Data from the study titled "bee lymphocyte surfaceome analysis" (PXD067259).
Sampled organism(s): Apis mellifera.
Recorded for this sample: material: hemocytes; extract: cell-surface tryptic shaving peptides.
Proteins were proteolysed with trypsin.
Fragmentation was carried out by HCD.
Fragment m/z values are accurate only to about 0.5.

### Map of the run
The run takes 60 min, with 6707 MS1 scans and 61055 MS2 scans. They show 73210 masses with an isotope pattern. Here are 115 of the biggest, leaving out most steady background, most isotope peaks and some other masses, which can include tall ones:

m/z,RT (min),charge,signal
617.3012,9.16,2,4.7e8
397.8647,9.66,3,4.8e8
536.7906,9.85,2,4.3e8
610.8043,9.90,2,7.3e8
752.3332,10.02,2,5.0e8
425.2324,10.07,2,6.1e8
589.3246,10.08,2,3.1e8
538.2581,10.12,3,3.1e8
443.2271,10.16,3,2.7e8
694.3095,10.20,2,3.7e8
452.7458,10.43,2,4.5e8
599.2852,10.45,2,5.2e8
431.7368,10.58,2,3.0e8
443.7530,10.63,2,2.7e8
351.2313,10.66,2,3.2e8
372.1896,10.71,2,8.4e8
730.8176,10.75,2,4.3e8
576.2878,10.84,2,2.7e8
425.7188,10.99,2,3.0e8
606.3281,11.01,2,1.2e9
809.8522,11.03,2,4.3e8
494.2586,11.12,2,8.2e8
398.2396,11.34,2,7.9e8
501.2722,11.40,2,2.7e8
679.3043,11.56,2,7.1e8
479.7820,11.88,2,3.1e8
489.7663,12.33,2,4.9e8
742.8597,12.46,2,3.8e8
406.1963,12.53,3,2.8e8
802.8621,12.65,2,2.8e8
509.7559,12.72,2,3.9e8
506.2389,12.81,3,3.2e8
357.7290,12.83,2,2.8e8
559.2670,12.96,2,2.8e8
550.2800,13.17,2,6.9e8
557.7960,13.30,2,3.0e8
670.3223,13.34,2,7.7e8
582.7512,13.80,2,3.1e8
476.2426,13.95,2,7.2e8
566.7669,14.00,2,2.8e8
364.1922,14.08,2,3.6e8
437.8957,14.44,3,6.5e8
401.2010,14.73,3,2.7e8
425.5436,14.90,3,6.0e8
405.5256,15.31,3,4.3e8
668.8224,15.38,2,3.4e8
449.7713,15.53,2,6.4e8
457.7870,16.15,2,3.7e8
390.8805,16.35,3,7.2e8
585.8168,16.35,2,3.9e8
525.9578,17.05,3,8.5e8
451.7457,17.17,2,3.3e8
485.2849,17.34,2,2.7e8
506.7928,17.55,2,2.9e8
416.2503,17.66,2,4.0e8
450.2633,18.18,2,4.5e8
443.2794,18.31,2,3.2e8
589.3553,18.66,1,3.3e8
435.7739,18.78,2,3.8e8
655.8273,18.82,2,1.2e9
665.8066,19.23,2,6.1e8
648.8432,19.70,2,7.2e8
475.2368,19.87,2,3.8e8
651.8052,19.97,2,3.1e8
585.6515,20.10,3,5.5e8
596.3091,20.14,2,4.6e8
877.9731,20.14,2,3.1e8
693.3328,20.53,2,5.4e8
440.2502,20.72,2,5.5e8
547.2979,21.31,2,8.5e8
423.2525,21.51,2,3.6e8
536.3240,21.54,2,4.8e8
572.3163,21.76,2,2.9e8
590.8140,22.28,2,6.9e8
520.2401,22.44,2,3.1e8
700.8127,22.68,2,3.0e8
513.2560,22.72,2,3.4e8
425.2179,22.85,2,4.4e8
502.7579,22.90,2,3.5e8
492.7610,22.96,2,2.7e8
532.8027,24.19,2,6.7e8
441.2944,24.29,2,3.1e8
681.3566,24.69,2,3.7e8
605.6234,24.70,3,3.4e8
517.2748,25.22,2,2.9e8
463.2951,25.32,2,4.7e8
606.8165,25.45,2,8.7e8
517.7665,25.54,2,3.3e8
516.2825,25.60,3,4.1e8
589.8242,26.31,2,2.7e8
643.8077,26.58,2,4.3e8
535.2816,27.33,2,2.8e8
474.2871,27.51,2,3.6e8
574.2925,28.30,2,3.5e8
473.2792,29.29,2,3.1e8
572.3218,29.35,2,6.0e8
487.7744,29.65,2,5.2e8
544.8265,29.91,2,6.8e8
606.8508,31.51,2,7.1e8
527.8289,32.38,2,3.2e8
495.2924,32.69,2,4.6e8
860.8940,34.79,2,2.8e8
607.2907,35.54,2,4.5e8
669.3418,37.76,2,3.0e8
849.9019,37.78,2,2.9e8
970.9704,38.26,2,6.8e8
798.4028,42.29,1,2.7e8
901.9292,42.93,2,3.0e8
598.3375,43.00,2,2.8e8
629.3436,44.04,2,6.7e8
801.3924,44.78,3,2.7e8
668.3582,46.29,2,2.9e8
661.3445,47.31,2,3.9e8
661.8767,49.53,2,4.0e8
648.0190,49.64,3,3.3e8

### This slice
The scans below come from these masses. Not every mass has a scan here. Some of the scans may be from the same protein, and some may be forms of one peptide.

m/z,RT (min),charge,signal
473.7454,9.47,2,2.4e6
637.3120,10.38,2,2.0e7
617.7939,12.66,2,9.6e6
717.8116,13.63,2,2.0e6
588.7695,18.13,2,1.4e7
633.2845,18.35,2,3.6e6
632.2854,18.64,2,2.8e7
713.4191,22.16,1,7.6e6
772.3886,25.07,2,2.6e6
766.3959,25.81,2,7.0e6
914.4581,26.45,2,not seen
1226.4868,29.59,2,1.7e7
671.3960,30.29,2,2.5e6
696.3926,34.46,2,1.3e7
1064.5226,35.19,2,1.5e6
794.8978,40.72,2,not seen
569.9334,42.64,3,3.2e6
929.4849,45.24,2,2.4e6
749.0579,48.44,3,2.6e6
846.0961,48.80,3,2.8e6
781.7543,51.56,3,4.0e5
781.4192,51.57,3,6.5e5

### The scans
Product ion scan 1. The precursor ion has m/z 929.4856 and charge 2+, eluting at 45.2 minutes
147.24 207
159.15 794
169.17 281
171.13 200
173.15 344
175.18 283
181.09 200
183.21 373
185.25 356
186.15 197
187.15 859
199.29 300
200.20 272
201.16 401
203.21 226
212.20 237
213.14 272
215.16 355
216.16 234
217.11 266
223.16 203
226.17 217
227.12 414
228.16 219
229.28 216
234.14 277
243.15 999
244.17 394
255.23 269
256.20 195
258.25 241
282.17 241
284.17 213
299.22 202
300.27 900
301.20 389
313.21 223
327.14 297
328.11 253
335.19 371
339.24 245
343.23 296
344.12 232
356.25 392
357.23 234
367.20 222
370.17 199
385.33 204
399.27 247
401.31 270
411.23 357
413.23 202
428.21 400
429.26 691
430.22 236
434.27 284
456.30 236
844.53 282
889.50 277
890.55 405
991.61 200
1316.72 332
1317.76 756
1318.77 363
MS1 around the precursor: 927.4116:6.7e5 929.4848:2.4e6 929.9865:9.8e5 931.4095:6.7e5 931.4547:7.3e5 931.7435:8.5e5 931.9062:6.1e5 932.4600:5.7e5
Sequence: SVLELPNDTPMNIVTSK
Estimated probability: 99%
From: DNA-directed RNA polymerase subunit (725216, A0A7M7G285)
Marked peaks:
  147.24 y1
  234.14 y2
  335.19 y3
  434.27 y4
  889.50 y8
  1316.72 y12
  187.15 b2
  300.27 b3
  429.26 b4
  217.11 y2-NH3
  169.17 b2-H2O
  282.17 b3-H2O
  411.23 b4-H2O
  159.15 a2
  401.31 a4
  430.22 b4 isotope

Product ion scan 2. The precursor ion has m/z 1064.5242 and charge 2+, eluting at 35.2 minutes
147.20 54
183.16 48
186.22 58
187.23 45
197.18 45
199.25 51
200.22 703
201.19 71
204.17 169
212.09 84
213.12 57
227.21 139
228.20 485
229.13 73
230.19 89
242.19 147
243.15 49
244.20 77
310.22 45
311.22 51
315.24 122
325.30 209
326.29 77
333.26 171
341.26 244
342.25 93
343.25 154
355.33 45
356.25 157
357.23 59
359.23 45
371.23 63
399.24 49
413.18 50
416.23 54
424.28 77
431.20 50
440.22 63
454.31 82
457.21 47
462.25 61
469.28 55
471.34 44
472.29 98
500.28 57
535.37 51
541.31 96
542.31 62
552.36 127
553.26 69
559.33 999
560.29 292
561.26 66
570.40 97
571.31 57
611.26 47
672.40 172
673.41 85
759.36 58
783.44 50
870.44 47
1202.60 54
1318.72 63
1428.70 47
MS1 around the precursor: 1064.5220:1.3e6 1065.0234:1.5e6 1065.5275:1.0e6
Sequence: NIIQTIQDGDTEQLPEEGK
Estimated probability: 99%
From: DNA-directed RNA polymerase subunit (725216, A0A7M7G285)
Marked peaks:
  147.20 y1
  204.17 y2
  333.26 y3
  462.25 y4
  559.33 y5
  672.40 y6
  1202.60 y11
  228.20 b2
  341.26 b3
  469.28 b4
  570.40 b5
  186.22 y2-H2O
  315.24 y3-H2O
  541.31 y5-H2O
  552.36 b5-H2O
  200.22 a2
  560.29 y5 isotope
  673.41 y6 isotope

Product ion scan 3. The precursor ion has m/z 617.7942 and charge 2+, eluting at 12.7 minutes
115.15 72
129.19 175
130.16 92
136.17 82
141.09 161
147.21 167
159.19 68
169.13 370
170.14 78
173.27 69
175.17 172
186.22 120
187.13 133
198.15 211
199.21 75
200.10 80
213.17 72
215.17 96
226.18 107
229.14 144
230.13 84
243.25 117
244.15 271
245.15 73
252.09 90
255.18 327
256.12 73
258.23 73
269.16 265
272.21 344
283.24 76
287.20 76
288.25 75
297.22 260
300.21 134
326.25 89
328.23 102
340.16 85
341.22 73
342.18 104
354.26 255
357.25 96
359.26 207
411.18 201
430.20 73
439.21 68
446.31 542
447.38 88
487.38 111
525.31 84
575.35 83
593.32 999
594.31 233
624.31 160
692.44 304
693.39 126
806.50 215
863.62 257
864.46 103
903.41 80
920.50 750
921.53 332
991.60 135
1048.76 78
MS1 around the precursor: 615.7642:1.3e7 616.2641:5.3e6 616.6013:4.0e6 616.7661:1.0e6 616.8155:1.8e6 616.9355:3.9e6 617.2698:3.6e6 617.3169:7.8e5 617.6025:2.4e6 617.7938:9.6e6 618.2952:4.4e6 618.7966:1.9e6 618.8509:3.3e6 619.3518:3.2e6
Sequence: EGGAGGNVFSSPR
Estimated probability: 99%
From: DnaJ homolog subfamily A member 1 (724368, A0A7M7IFI5)
Marked peaks:
  175.17 y1
  272.21 y2
  359.26 y3
  446.31 y4
  593.32 y5
  692.44 y6
  806.50 y7
  863.62 y8
  920.50 y9
  991.60 y10
  187.13 b2
  244.15 b3
  255.18 y2-NH3
  342.18 y3-NH3
  575.35 y5-H2O
  903.41 y9-NH3
  169.13 b2-H2O
  226.18 b3-H2O
  297.22 b4-H2O
  354.26 b5-H2O
  411.18 b6-H2O
  624.31 b8-H2O
  159.19 a2
  287.20 a4
  447.38 y4 isotope
  594.31 y5 isotope
  693.39 y6 isotope
  864.46 y8 isotope
  921.53 y9 isotope

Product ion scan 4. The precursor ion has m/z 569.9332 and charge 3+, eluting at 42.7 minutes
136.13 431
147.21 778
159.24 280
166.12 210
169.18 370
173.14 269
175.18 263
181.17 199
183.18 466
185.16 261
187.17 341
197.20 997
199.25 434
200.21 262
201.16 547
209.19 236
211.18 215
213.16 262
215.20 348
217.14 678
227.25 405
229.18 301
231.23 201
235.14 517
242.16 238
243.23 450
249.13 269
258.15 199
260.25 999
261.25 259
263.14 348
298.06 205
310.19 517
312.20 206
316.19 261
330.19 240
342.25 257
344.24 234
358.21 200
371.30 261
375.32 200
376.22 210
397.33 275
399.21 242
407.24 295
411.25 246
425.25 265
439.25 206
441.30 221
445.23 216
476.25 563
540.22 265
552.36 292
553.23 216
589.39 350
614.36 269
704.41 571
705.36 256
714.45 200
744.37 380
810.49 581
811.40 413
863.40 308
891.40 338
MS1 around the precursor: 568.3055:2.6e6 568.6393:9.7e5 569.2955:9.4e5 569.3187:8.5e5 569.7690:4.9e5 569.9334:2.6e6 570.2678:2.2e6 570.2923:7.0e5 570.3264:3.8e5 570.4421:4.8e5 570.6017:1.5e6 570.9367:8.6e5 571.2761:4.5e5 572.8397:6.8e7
Sequence: FDDGHDGFLDLSELK
Estimated probability: 99%
From: EF-hand domain-containing protein D2 homolog (552261, A0A7M7RAP1)
Marked peaks:
  147.21 y1
  260.25 y2
  476.25 y4
  589.39 y5
  704.41 y6
  263.14 b2
  344.24 b6++
  744.37 b7
  891.40 b8
  371.30 y3-H2O
  235.14 a2
  407.24 a4
  705.36 y6 isotope

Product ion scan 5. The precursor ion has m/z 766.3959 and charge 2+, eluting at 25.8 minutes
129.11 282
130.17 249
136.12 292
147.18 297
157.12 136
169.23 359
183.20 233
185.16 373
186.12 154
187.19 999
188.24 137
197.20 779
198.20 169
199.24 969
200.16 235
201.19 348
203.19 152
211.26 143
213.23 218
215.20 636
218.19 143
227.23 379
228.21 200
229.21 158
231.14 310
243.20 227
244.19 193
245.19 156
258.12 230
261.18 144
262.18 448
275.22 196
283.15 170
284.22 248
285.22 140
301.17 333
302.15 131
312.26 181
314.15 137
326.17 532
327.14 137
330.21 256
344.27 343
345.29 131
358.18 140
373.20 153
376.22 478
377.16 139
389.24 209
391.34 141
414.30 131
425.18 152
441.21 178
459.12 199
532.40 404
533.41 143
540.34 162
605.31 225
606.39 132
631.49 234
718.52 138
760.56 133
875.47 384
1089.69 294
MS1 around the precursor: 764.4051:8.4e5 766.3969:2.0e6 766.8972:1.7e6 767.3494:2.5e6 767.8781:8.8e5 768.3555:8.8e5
Sequence: LTEVDVDEVGVTGAK
Estimated probability: 99%
From: EF-hand domain-containing protein D2 homolog (552261, A0A7M7RAP1)
Marked peaks:
  147.18 y1
  218.19 y2
  275.22 y3
  376.22 y4
  532.40 y6
  631.49 y7
  760.56 y8
  875.47 y9
  1089.69 y11
  215.20 b2
  344.27 b3
  201.19 y2-NH3
  197.20 b2-H2O
  326.17 b3-H2O
  540.34 b5-H2O
  187.19 a2
  377.16 y4 isotope
  533.41 y6 isotope

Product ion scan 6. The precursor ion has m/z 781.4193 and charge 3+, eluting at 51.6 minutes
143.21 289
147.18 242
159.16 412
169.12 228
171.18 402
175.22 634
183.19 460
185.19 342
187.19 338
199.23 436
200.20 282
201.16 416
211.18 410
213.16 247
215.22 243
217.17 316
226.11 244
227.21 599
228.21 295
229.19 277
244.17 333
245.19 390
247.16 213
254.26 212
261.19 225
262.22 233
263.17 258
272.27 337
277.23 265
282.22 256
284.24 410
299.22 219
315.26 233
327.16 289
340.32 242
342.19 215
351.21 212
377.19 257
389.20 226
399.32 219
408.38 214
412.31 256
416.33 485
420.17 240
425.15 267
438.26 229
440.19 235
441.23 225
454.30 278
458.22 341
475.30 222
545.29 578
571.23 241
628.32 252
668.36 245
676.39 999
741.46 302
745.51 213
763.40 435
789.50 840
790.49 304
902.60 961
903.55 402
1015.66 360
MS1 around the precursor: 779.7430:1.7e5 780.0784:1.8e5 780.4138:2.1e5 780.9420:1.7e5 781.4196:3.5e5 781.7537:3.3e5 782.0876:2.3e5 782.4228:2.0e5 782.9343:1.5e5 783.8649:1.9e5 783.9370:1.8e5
Sequence: AVLDNDLPLASSMIILMEQIR
Estimated probability: 99%
From: O-acyltransferase (552313, A0A7M7RAT9)
Marked peaks:
  175.22 y1
  416.33 y3
  545.29 y4
  676.39 y5
  789.50 y6
  902.60 y7
  1015.66 y8
  171.18 b2
  284.24 b3
  399.32 b4
  628.32 b6
  741.46 b7
  143.21 a2
  790.49 y6 isotope
  903.55 y7 isotope

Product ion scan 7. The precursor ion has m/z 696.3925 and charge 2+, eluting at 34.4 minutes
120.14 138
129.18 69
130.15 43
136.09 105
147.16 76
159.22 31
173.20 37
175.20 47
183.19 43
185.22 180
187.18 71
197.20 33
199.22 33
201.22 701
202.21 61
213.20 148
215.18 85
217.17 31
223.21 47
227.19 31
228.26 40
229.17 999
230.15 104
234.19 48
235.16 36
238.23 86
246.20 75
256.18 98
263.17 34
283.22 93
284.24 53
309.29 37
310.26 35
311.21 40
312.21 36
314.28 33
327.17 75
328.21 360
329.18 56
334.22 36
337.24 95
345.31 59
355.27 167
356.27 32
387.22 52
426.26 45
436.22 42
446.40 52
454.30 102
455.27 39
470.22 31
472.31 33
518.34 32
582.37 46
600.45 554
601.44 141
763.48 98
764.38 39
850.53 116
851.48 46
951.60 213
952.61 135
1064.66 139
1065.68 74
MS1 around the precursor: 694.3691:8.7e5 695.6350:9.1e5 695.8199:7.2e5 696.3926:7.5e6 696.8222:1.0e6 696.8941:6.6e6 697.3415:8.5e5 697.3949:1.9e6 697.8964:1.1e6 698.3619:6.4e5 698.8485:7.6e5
Sequence: DLVITSYPGTVVK
Estimated probability: 99%
From: DnaJ homolog subfamily A member 1 (724368, A0A7M7IFI5)
Marked peaks:
  147.16 y1
  246.20 y2
  345.31 y3
  446.40 y4
  600.45 y6
  763.48 y7
  850.53 y8
  951.60 y9
  1064.66 y10
  229.17 b2
  328.21 b3
  129.18 y1-H2O
  228.26 y2-H2O
  201.22 a2
  136.09 Imm-Y
  601.44 y6 isotope
  764.38 y7 isotope
  851.48 y8 isotope
  952.61 y9 isotope
  1065.68 y10 isotope

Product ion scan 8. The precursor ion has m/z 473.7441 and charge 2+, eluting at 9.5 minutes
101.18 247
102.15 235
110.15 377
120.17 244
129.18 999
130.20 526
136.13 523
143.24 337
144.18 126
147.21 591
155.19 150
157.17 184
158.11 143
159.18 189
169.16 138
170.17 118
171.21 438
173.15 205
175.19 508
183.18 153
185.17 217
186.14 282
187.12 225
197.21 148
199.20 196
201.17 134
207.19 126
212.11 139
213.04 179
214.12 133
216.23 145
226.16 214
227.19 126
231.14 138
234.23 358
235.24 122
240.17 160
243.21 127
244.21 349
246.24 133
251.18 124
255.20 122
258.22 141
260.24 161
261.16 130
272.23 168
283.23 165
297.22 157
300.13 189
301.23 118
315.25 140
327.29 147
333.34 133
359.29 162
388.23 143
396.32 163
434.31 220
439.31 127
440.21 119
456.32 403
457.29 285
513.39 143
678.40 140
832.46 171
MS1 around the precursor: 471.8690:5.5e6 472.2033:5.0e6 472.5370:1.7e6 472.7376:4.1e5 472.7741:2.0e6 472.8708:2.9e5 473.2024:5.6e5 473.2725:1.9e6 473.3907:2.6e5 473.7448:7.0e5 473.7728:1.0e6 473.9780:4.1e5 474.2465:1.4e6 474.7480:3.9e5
Sequence: no reliable match

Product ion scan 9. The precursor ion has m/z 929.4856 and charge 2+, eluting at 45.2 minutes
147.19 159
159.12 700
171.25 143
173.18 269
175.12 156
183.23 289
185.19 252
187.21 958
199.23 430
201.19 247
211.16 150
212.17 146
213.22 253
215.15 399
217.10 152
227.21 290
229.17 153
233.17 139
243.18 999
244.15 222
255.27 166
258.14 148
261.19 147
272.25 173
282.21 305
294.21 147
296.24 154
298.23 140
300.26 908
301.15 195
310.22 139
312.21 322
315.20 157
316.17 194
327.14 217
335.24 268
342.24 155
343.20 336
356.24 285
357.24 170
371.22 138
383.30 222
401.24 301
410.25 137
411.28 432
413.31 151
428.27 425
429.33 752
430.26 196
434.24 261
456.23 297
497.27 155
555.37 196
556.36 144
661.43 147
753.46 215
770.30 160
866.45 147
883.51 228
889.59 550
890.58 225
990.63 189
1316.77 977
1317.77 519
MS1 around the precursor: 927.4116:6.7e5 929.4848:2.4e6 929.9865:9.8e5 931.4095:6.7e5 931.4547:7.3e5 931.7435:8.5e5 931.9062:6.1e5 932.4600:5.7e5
The same precursor as scan 1 and at about the same time. The peaks in common include that scan's b2, b3, b4, y1, y3, y4, y8 and y12.
Sequence: SVLELPNDTPMNIVTSK
Estimated probability: 99%
From: DNA-directed RNA polymerase subunit (725216, A0A7M7G285)
Marked peaks:
  147.19 y1
  335.24 y3
  434.24 y4
  661.43 y6
  889.59 y8
  990.63 y9
  1316.77 y12
  187.21 b2
  300.26 b3
  429.33 b4
  753.46 b7
  282.21 b3-H2O
  411.28 b4-H2O
  159.12 a2
  272.25 a3
  430.26 b4 isotope
  890.58 y8 isotope
  1317.77 y12 isotope

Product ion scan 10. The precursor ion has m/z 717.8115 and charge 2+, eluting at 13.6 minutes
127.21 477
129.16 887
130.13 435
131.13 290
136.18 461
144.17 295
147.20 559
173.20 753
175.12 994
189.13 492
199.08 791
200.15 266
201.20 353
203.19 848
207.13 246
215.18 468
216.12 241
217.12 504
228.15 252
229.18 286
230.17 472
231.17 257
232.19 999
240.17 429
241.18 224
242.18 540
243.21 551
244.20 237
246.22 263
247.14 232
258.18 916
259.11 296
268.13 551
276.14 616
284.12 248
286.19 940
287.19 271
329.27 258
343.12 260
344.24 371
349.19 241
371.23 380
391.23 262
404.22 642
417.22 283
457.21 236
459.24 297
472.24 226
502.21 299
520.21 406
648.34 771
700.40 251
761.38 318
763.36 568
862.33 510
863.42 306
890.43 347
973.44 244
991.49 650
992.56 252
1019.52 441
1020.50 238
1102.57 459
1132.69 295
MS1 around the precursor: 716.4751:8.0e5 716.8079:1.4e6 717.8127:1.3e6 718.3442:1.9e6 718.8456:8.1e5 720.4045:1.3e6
Sequence: AMIQEVDEDGDGR
Estimated probability: 99%
From: EF-hand domain-containing protein D2 homolog (552261, A0A7M7RAP1)
Marked peaks:
  232.19 y2
  404.22 y4
  648.34 y6
  763.36 y7
  862.33 y8
  991.49 y9
  203.19 b2
  329.27 y3-H2O
  502.21 y5-NH3
  973.44 y9-H2O
  175.12 a2 or y1
  863.42 y8 isotope
  992.56 y9 isotope

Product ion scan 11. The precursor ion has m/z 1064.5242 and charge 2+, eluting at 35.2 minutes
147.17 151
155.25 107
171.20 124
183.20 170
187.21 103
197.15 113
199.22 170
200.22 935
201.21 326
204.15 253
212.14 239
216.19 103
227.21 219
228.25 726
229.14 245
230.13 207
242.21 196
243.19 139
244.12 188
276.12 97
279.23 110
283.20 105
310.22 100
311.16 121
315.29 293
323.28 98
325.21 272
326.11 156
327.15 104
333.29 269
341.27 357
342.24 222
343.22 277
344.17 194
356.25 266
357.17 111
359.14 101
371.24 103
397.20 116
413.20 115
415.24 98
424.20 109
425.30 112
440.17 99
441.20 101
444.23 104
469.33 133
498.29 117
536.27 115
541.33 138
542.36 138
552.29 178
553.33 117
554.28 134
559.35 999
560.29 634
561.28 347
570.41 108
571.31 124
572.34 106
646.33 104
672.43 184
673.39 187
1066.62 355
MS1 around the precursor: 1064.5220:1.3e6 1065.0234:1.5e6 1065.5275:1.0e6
Same precursor as scan 2 and at about the same time. Recurring here: that scan's b3, b4, b5, y1, y2, y3, y5 and y6.
Sequence: NIIQTIQDGDTEQLPEEGK
Estimated probability: 99%
From: DNA-directed RNA polymerase subunit (725216, A0A7M7G285)
Marked peaks:
  147.17 y1
  204.15 y2
  333.29 y3
  559.35 y5
  672.43 y6
  228.25 b2
  341.27 b3
  469.33 b4
  570.41 b5
  187.21 y2-NH3
  444.23 y4-H2O
  541.33 y5-H2O
  323.28 b3-H2O
  552.29 b5-H2O
  200.22 a2
  542.36 a5 or y5-NH3

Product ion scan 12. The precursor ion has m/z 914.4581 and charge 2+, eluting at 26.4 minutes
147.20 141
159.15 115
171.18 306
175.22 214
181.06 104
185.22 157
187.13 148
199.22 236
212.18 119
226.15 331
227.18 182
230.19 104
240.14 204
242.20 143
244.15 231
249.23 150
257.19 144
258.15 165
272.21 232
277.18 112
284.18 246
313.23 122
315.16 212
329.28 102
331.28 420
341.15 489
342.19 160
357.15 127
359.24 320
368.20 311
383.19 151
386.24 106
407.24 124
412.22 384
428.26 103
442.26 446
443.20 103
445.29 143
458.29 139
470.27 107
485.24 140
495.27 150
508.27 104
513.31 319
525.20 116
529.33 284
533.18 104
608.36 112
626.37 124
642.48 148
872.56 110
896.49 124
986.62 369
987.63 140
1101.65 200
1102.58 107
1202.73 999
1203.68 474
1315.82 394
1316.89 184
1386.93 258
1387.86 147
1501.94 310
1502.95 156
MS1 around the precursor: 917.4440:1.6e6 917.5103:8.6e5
Sequence: TPQDAITDNTEIAVSPR
Estimated probability: 99%
From: RING-type E3 ubiquitin transferase (410505, A0A7M7R762)
Marked peaks:
  175.22 y1
  272.21 y2
  359.24 y3
  458.29 y4
  529.33 y5
  642.48 y6
  872.56 y8
  986.62 y9
  1101.65 y10
  1202.73 y11
  1315.82 y12
  1386.93 y13
  1501.94 y14
  199.22 b2
  442.26 b4
  513.31 b5
  626.37 b6
  495.27 b5-H2O
  608.36 b6-H2O
  171.18 a2
  443.20 b4 isotope
  987.63 y9 isotope
  1102.58 y10 isotope
  1203.68 y11 isotope
  1316.89 y12 isotope
  1387.86 y13 isotope
  1502.95 y14 isotope

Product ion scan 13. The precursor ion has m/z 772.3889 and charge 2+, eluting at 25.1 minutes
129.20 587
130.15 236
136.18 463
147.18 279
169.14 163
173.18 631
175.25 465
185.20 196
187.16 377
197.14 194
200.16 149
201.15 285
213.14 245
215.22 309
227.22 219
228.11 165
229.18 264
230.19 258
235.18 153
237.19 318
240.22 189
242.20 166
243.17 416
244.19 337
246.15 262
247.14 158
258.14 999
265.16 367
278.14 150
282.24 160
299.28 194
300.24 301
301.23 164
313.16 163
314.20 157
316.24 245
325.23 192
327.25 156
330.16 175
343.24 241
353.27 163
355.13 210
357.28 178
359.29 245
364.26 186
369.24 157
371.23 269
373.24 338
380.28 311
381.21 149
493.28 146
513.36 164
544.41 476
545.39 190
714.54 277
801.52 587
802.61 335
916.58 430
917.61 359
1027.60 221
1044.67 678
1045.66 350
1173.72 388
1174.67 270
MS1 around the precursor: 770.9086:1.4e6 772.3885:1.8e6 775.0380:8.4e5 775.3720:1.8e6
Sequence: AGELEQDSGLGQLAR
Estimated probability: 99%
From: EF-hand domain-containing protein D2 homolog (552261, A0A7M7RAP1)
Marked peaks:
  175.25 y1
  246.15 y2
  359.29 y3
  544.41 y5
  714.54 y7
  801.52 y8
  916.58 y9
  1044.67 y10
  1173.72 y11
  129.20 b2
  258.14 b3
  371.23 b4
  229.18 y2-NH3
  1027.60 y10-NH3
  240.22 b3-H2O
  353.27 b4-H2O
  343.24 a4
  545.39 y5 isotope
  802.61 y8 isotope
  1045.66 y10 isotope
  1174.67 y11 isotope

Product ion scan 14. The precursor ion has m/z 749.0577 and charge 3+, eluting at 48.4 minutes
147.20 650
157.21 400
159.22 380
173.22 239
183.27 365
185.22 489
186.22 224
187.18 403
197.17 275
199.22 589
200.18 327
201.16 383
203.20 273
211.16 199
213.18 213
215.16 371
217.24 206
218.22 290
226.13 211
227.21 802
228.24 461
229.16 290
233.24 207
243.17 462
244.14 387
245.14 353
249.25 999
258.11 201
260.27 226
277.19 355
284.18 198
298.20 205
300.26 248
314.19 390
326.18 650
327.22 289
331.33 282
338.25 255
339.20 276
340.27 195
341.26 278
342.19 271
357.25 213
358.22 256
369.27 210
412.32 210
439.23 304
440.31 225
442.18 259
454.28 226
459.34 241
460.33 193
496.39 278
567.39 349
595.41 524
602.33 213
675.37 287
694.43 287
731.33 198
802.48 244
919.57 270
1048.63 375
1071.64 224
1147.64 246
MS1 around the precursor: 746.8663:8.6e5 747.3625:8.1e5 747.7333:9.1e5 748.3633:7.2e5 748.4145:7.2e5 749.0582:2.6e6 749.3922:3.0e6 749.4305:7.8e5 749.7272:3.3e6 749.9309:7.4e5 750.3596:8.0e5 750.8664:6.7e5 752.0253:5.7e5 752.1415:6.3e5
Sequence: YIPEVLGVVQVEDETDQIAK
Estimated probability: 99%
From: NFU1 iron-sulfur cluster scaffold homolog, mitochondrial (412366, A0A7M7R676)
Marked peaks:
  147.20 y1
  218.22 y2
  331.33 y3
  459.34 y4
  675.37 y6
  338.25 y6++
  919.57 y8
  1048.63 y9
  1147.64 y10
  277.19 b2
  602.33 b5
  249.25 a2

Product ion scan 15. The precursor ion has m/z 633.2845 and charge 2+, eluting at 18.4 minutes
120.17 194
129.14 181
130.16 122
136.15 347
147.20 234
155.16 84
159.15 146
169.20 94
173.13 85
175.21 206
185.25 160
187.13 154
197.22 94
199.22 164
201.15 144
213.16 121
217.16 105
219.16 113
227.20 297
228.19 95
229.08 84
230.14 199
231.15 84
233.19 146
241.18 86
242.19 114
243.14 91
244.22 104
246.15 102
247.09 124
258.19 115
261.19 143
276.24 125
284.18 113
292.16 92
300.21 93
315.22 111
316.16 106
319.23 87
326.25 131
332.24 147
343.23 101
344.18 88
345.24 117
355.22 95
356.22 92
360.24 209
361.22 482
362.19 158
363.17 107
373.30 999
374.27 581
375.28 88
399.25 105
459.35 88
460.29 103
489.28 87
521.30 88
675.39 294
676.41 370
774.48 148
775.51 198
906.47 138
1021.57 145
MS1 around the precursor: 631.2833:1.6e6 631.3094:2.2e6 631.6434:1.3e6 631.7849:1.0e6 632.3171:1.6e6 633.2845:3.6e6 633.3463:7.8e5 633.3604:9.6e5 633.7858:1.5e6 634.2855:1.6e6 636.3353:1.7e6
Sequence: MNDMVSEVANR
Estimated probability: 90%
From: O-acyltransferase (552313, A0A7M7RAT9)
Marked peaks:
  175.21 y1
  360.24 y3
  459.35 y4
  675.39 y6
  774.48 y7
  246.15 b2
  361.22 b3
  906.47 b8
  343.23 y3-NH3 or b3-H2O
  362.19 b3 isotope

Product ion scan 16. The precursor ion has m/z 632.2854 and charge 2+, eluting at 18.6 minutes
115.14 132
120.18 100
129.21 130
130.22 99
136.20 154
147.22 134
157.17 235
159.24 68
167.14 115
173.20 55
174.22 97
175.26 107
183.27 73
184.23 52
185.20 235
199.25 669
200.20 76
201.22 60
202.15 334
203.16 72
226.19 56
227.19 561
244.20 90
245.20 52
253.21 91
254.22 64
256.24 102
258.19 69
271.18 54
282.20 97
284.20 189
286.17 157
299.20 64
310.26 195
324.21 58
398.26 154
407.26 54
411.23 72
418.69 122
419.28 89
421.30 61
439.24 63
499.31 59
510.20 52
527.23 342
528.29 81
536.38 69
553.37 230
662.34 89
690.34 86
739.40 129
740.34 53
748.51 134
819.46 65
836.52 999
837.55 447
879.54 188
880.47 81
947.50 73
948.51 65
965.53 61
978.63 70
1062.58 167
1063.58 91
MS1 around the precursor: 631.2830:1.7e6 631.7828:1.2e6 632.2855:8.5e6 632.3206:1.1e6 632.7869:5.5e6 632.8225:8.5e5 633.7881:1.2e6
Sequence: SNPEPWNEYK
Estimated probability: 99%
From: Cytochrome c oxidase subunit NDUFA4 (552809, A0A7M7GZJ3)
Marked peaks:
  147.22 y1
  310.26 y2
  439.24 y3
  553.37 y4
  739.40 y5
  836.52 y6
  418.69 y6++
  965.53 y7
  1062.58 y8
  202.15 b2
  299.20 b3
  129.21 y1-H2O
  421.30 y3-H2O
  536.38 y4-NH3
  819.46 y6-NH3
  947.50 y7-H2O
  185.20 b2-NH3
  282.20 b3-NH3
  411.23 b4-NH3
  174.22 a2
  271.18 a3
  136.20 Imm-Y
  159.24 Imm-W
  740.34 y5 isotope
  837.55 y6 isotope
  1063.58 y8 isotope

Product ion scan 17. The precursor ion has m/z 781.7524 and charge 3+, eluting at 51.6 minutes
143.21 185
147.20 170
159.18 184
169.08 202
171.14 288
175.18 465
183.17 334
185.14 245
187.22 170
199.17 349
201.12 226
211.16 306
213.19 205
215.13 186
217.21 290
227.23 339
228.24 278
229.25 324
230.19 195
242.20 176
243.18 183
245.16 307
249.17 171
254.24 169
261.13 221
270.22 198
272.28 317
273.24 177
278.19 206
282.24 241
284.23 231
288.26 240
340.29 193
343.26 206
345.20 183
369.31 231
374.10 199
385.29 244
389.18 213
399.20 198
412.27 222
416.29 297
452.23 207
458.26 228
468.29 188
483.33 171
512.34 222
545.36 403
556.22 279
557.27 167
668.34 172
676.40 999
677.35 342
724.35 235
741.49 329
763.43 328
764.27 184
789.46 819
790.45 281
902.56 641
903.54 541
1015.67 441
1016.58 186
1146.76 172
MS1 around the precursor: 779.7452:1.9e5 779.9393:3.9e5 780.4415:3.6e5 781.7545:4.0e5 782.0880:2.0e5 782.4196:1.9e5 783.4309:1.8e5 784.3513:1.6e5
Sequence: AVLDNDLPLASSMIILMEQIR with an M+1 precursor
Estimated probability: 98%
From: O-acyltransferase (552313, A0A7M7RAT9)
Marked peaks:
  175.18 y1
  288.26 y2
  416.29 y3
  545.36 y4
  676.40 y5
  789.46 y6
  902.56 y7
  1015.67 y8
  1146.76 y9
  171.14 b2
  284.23 b3
  399.20 b4
  741.49 b7
  270.22 y2-H2O
  724.35 b7-NH3
  143.21 a2
  677.35 y5 isotope
  790.45 y6 isotope
  1016.58 y8 isotope

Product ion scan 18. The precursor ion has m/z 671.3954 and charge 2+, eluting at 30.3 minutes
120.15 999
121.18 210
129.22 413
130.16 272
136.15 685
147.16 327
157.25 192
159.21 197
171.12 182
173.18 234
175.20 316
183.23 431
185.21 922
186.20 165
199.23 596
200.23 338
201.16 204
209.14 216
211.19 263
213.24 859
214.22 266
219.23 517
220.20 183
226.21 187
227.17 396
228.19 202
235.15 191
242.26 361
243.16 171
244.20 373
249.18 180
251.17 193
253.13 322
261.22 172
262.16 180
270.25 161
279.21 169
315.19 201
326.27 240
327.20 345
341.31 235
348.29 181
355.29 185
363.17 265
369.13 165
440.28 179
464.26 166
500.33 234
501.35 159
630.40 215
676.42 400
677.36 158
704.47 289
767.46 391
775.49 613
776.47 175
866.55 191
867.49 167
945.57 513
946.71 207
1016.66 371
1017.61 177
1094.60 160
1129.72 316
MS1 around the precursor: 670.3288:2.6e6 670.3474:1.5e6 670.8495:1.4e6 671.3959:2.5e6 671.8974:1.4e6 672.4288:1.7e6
Sequence: IVLAGIVSGTQQR
Estimated probability: 99%
From: Protein YIF1 (LOC551459, A0A7M7GMV2)
Marked peaks:
  175.20 y1
  676.42 y6
  775.49 y7
  945.57 y9
  1016.66 y10
  1129.72 y11
  213.24 b2
  326.27 b3
  157.25 y1-H2O
  185.21 a2
  677.36 y6 isotope
  776.47 y7 isotope
  946.71 y9 isotope
  1017.61 y10 isotope

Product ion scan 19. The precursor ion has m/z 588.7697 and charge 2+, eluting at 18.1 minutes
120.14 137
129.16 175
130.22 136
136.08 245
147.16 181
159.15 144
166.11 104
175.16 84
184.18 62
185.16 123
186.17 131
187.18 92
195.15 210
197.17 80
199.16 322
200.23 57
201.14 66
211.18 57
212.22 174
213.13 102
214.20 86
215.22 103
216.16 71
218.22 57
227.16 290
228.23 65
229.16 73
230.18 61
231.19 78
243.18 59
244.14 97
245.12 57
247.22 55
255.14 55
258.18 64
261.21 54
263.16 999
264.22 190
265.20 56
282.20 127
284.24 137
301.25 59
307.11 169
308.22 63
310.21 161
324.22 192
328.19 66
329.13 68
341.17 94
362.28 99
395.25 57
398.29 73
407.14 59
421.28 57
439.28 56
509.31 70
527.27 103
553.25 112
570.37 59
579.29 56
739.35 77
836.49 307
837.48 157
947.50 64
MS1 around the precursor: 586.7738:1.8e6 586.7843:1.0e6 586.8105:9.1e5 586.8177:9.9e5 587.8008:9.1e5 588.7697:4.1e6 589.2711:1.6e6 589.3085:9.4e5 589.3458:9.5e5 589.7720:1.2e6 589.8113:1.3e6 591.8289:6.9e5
Against scan 16, the neutral mass is about 87.03 Da lighter. Recurring here: scan 16's y1, y2, y3, y4, y5 and y6. Moved by the same mass: that scan's b3 to 212.22 (b2 here).
Sequence: NPEPWNEYK
Estimated probability: 99%
From: Cytochrome c oxidase subunit NDUFA4 (552809, A0A7M7GZJ3)
Marked peaks:
  147.16 y1
  310.21 y2
  439.28 y3
  553.25 y4
  739.35 y5
  836.49 y6
  212.22 b2
  341.17 b3
  129.16 y1-H2O
  947.50 y7-H2O
  195.15 b2-NH3
  324.22 b3-NH3
  184.18 a2
  136.08 Imm-Y
  159.15 Imm-W
  837.48 y6 isotope

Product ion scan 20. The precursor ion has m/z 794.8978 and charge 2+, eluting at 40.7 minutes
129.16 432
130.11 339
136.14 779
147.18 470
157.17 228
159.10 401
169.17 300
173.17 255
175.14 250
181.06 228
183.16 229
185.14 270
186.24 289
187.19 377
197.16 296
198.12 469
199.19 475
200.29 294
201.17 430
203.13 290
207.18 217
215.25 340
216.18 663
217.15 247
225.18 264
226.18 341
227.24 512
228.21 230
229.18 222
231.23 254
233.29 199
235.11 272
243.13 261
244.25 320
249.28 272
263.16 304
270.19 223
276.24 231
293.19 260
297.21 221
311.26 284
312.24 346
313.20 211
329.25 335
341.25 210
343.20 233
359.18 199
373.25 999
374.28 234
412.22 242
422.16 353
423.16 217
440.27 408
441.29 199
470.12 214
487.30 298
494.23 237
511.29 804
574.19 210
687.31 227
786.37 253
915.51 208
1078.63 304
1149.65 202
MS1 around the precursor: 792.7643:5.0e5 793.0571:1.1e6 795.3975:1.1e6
Sequence: (pyro)-QISQAYEVLSNPEK
Estimated probability: 99%
From: DnaJ homolog subfamily A member 1 (724368, A0A7M7IFI5)
Marked peaks:
  147.18 y1
  276.24 y2
  373.25 y3
  487.30 y4
  574.19 y5
  687.31 y6
  915.51 y8
  1078.63 y9
  1149.65 y10
  225.18 b2
  312.24 b3
  440.27 b4
  511.29 b5
  129.16 y1-H2O
  207.18 b2-H2O
  422.16 b4-H2O
  494.23 b5-NH3
  197.16 a2
  412.22 a4
  136.14 Imm-Y
  374.28 y3 isotope

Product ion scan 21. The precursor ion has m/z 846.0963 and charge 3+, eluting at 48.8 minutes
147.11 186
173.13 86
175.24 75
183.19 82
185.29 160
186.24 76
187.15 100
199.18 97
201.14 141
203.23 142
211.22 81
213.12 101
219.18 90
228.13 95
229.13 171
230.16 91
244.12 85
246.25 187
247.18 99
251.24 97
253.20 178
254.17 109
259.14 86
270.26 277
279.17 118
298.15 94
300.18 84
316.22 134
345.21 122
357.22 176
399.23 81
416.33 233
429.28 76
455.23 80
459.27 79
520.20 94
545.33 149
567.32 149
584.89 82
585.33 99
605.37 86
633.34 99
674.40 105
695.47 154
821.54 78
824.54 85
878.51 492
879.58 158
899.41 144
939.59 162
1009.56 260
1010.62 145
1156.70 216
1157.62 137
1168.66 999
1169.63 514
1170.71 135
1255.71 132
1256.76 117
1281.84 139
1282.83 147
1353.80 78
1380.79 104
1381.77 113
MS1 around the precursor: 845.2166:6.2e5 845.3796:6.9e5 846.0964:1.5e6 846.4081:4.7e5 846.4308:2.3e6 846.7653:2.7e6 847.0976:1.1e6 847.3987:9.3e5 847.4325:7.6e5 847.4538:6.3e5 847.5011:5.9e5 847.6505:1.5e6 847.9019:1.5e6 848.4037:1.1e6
Sequence: IRPTVQEDGGDIVFMGFEEGIVK
Estimated probability: 99%
From: NFU1 iron-sulfur cluster scaffold homolog, mitochondrial (412366, A0A7M7R676)
Marked peaks:
  147.11 y1
  246.25 y2
  416.33 y4
  545.33 y5
  674.40 y6
  821.54 y7
  878.51 y8
  1009.56 y9
  1156.70 y10
  1255.71 y11
  270.26 b2
  567.32 b5
  695.47 b6
  824.54 b7
  939.59 b8
  1168.66 b11
  584.89 b11++
  1281.84 b12
  1380.79 b13
  253.20 b2-NH3
  175.24 b3-H2O++
  879.58 y8 isotope
  1010.62 y9 isotope
  1157.62 y10 isotope
  1169.63 b11 isotope
  1256.76 y11 isotope

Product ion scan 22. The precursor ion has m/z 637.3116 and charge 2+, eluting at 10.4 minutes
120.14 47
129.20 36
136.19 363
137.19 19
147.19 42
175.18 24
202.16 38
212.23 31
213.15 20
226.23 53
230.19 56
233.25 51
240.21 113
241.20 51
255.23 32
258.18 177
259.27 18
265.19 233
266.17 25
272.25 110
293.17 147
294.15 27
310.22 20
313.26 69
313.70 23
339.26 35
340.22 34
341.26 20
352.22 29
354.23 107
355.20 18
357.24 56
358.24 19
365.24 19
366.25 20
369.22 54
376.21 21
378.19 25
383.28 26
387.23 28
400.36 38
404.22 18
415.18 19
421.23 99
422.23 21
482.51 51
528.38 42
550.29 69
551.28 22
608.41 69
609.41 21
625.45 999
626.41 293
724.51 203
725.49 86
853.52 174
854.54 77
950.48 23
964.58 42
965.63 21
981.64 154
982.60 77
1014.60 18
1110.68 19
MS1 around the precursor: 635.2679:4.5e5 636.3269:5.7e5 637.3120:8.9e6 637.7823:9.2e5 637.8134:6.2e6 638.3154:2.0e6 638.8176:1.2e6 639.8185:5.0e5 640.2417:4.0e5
Sequence: YEQEVPQQPR
Estimated probability: 99%
From: Protein YIF1 (LOC551459, A0A7M7GMV2)
Marked peaks:
  175.18 y1
  272.25 y2
  400.36 y3
  528.38 y4
  625.45 y5
  313.26 y5++
  724.51 y6
  853.52 y7
  981.64 y8
  293.17 b2
  421.23 b3
  550.29 b4
  255.23 y2-NH3
  383.28 y3-NH3
  608.41 y5-NH3
  964.58 y8-NH3
  404.22 b3-NH3
  265.19 a2
  422.23 b3 isotope
  551.28 b4 isotope
  609.41 y5-NH3 isotope
  626.41 y5 isotope
  725.49 y6 isotope
  854.54 y7 isotope
  965.63 y8-NH3 isotope
  982.60 y8 isotope

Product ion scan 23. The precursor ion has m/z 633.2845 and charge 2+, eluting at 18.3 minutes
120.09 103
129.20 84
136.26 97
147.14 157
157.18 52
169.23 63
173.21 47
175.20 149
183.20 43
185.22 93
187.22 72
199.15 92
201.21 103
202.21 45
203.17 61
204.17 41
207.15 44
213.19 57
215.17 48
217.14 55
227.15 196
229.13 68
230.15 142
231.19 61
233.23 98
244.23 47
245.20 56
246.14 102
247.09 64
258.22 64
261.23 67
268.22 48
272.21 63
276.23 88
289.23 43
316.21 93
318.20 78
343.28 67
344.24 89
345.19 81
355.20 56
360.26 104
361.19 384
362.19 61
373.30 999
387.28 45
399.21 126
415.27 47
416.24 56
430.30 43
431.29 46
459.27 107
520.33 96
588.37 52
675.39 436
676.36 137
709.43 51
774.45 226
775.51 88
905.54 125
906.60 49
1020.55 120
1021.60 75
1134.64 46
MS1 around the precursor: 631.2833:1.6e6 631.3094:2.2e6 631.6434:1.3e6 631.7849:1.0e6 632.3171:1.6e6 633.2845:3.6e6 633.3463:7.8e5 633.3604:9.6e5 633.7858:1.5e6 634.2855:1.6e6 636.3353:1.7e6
The same precursor as scan 15 and at about the same time. Shared peaks include scan 15's b2, b3, y1, y3, y4, y6 and y7.
Sequence: MNDMVSEVANR
Estimated probability: 99%
From: O-acyltransferase (552313, A0A7M7RAT9)
Marked peaks:
  175.20 y1
  289.23 y2
  360.26 y3
  459.27 y4
  588.37 y5
  675.39 y6
  774.45 y7
  905.54 y8
  1020.55 y9
  1134.64 y10
  246.14 b2
  361.19 b3
  157.18 y1-H2O
  272.21 y2-NH3
  229.13 b2-NH3
  344.24 b3-NH3
  362.19 b3 isotope
  676.36 y6 isotope
  775.51 y7 isotope
  906.60 y8 isotope
  1021.60 y9 isotope

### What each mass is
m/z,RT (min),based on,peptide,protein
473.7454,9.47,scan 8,unlabelled,-
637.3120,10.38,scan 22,YEQEVPQQPR,Protein YIF1 (A0A7M7GMV2)
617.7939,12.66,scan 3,EGGAGGNVFSSPR,DnaJ homolog subfamily A member 1 (A0A7M7IFI5)
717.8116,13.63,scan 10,AMIQEVDEDGDGR,EF-hand domain-containing protein D2 homolog (A0A7M7RAP1)
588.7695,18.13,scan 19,NPEPWNEYK,Cytochrome c oxidase subunit NDUFA4 (A0A7M7GZJ3)
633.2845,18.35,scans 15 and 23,MNDMVSEVANR,O-acyltransferase (A0A7M7RAT9)
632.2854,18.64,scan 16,SNPEPWNEYK,Cytochrome c oxidase subunit NDUFA4 (A0A7M7GZJ3)
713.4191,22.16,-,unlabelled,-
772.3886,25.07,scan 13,AGELEQDSGLGQLAR,EF-hand domain-containing protein D2 homolog (A0A7M7RAP1)
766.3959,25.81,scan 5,LTEVDVDEVGVTGAK,EF-hand domain-containing protein D2 homolog (A0A7M7RAP1)
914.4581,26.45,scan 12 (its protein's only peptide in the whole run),TPQDAITDNTEIAVSPR,RING-type E3 ubiquitin transferase (A0A7M7R762) (rests on one peptide)
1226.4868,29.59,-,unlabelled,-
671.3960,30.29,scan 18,IVLAGIVSGTQQR,Protein YIF1 (A0A7M7GMV2)
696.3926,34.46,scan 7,DLVITSYPGTVVK,DnaJ homolog subfamily A member 1 (A0A7M7IFI5)
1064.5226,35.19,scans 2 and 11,NIIQTIQDGDTEQLPEEGK,DNA-directed RNA polymerase subunit (A0A7M7G285)
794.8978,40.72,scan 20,(pyro)-QISQAYEVLSNPEK,DnaJ homolog subfamily A member 1 (A0A7M7IFI5)
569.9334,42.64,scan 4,FDDGHDGFLDLSELK,EF-hand domain-containing protein D2 homolog (A0A7M7RAP1)
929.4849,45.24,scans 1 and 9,SVLELPNDTPMNIVTSK,DNA-directed RNA polymerase subunit (A0A7M7G285)
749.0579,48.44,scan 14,YIPEVLGVVQVEDETDQIAK,"NFU1 iron-sulfur cluster scaffold homolog, mitochondrial (A0A7M7R676)"
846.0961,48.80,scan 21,IRPTVQEDGGDIVFMGFEEGIVK,"NFU1 iron-sulfur cluster scaffold homolog, mitochondrial (A0A7M7R676)"
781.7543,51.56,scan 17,AVLDNDLPLASSMIILMEQIR with an M+1 precursor,O-acyltransferase (A0A7M7RAT9)
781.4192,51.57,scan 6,AVLDNDLPLASSMIILMEQIR,O-acyltransferase (A0A7M7RAT9)

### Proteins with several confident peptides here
- Scans 1, 2, 9 and 11: 2 peptides of DNA-directed RNA polymerase subunit (725216, A0A7M7G285). These scans cover residues 348-366 and 828-844 of its 1708 residues.
- Scans 3, 7 and 20: 3 peptides of DnaJ homolog subfamily A member 1 (724368, A0A7M7IFI5). These scans cover residues 47-60, 74-86 and 289-301 of its 399 residues.
- Scans 4, 5, 10 and 13: 4 peptides of EF-hand domain-containing protein D2 homolog (552261, A0A7M7RAP1). These scans cover residues 58-72, 89-101 and 116-145 of its 195 residues.
- Scans 6, 15, 17 and 23: 2 peptides of O-acyltransferase (552313, A0A7M7RAT9). These scans cover residues 64-74 and 228-248 of its 531 residues.
- Scans 14 and 21: 2 peptides of NFU1 iron-sulfur cluster scaffold homolog, mitochondrial (412366, A0A7M7R676). These scans cover residues 188-210 and 238-257 of its 275 residues.
- Scans 16 and 19: 2 peptides of Cytochrome c oxidase subunit NDUFA4 (552809, A0A7M7GZJ3). These scans cover residues 54-63 of its 85 residues.
- Scans 18 and 22: 2 peptides of Protein YIF1 (LOC551459, A0A7M7GMV2). These scans cover residues 156-165 and 184-196 of its 326 residues.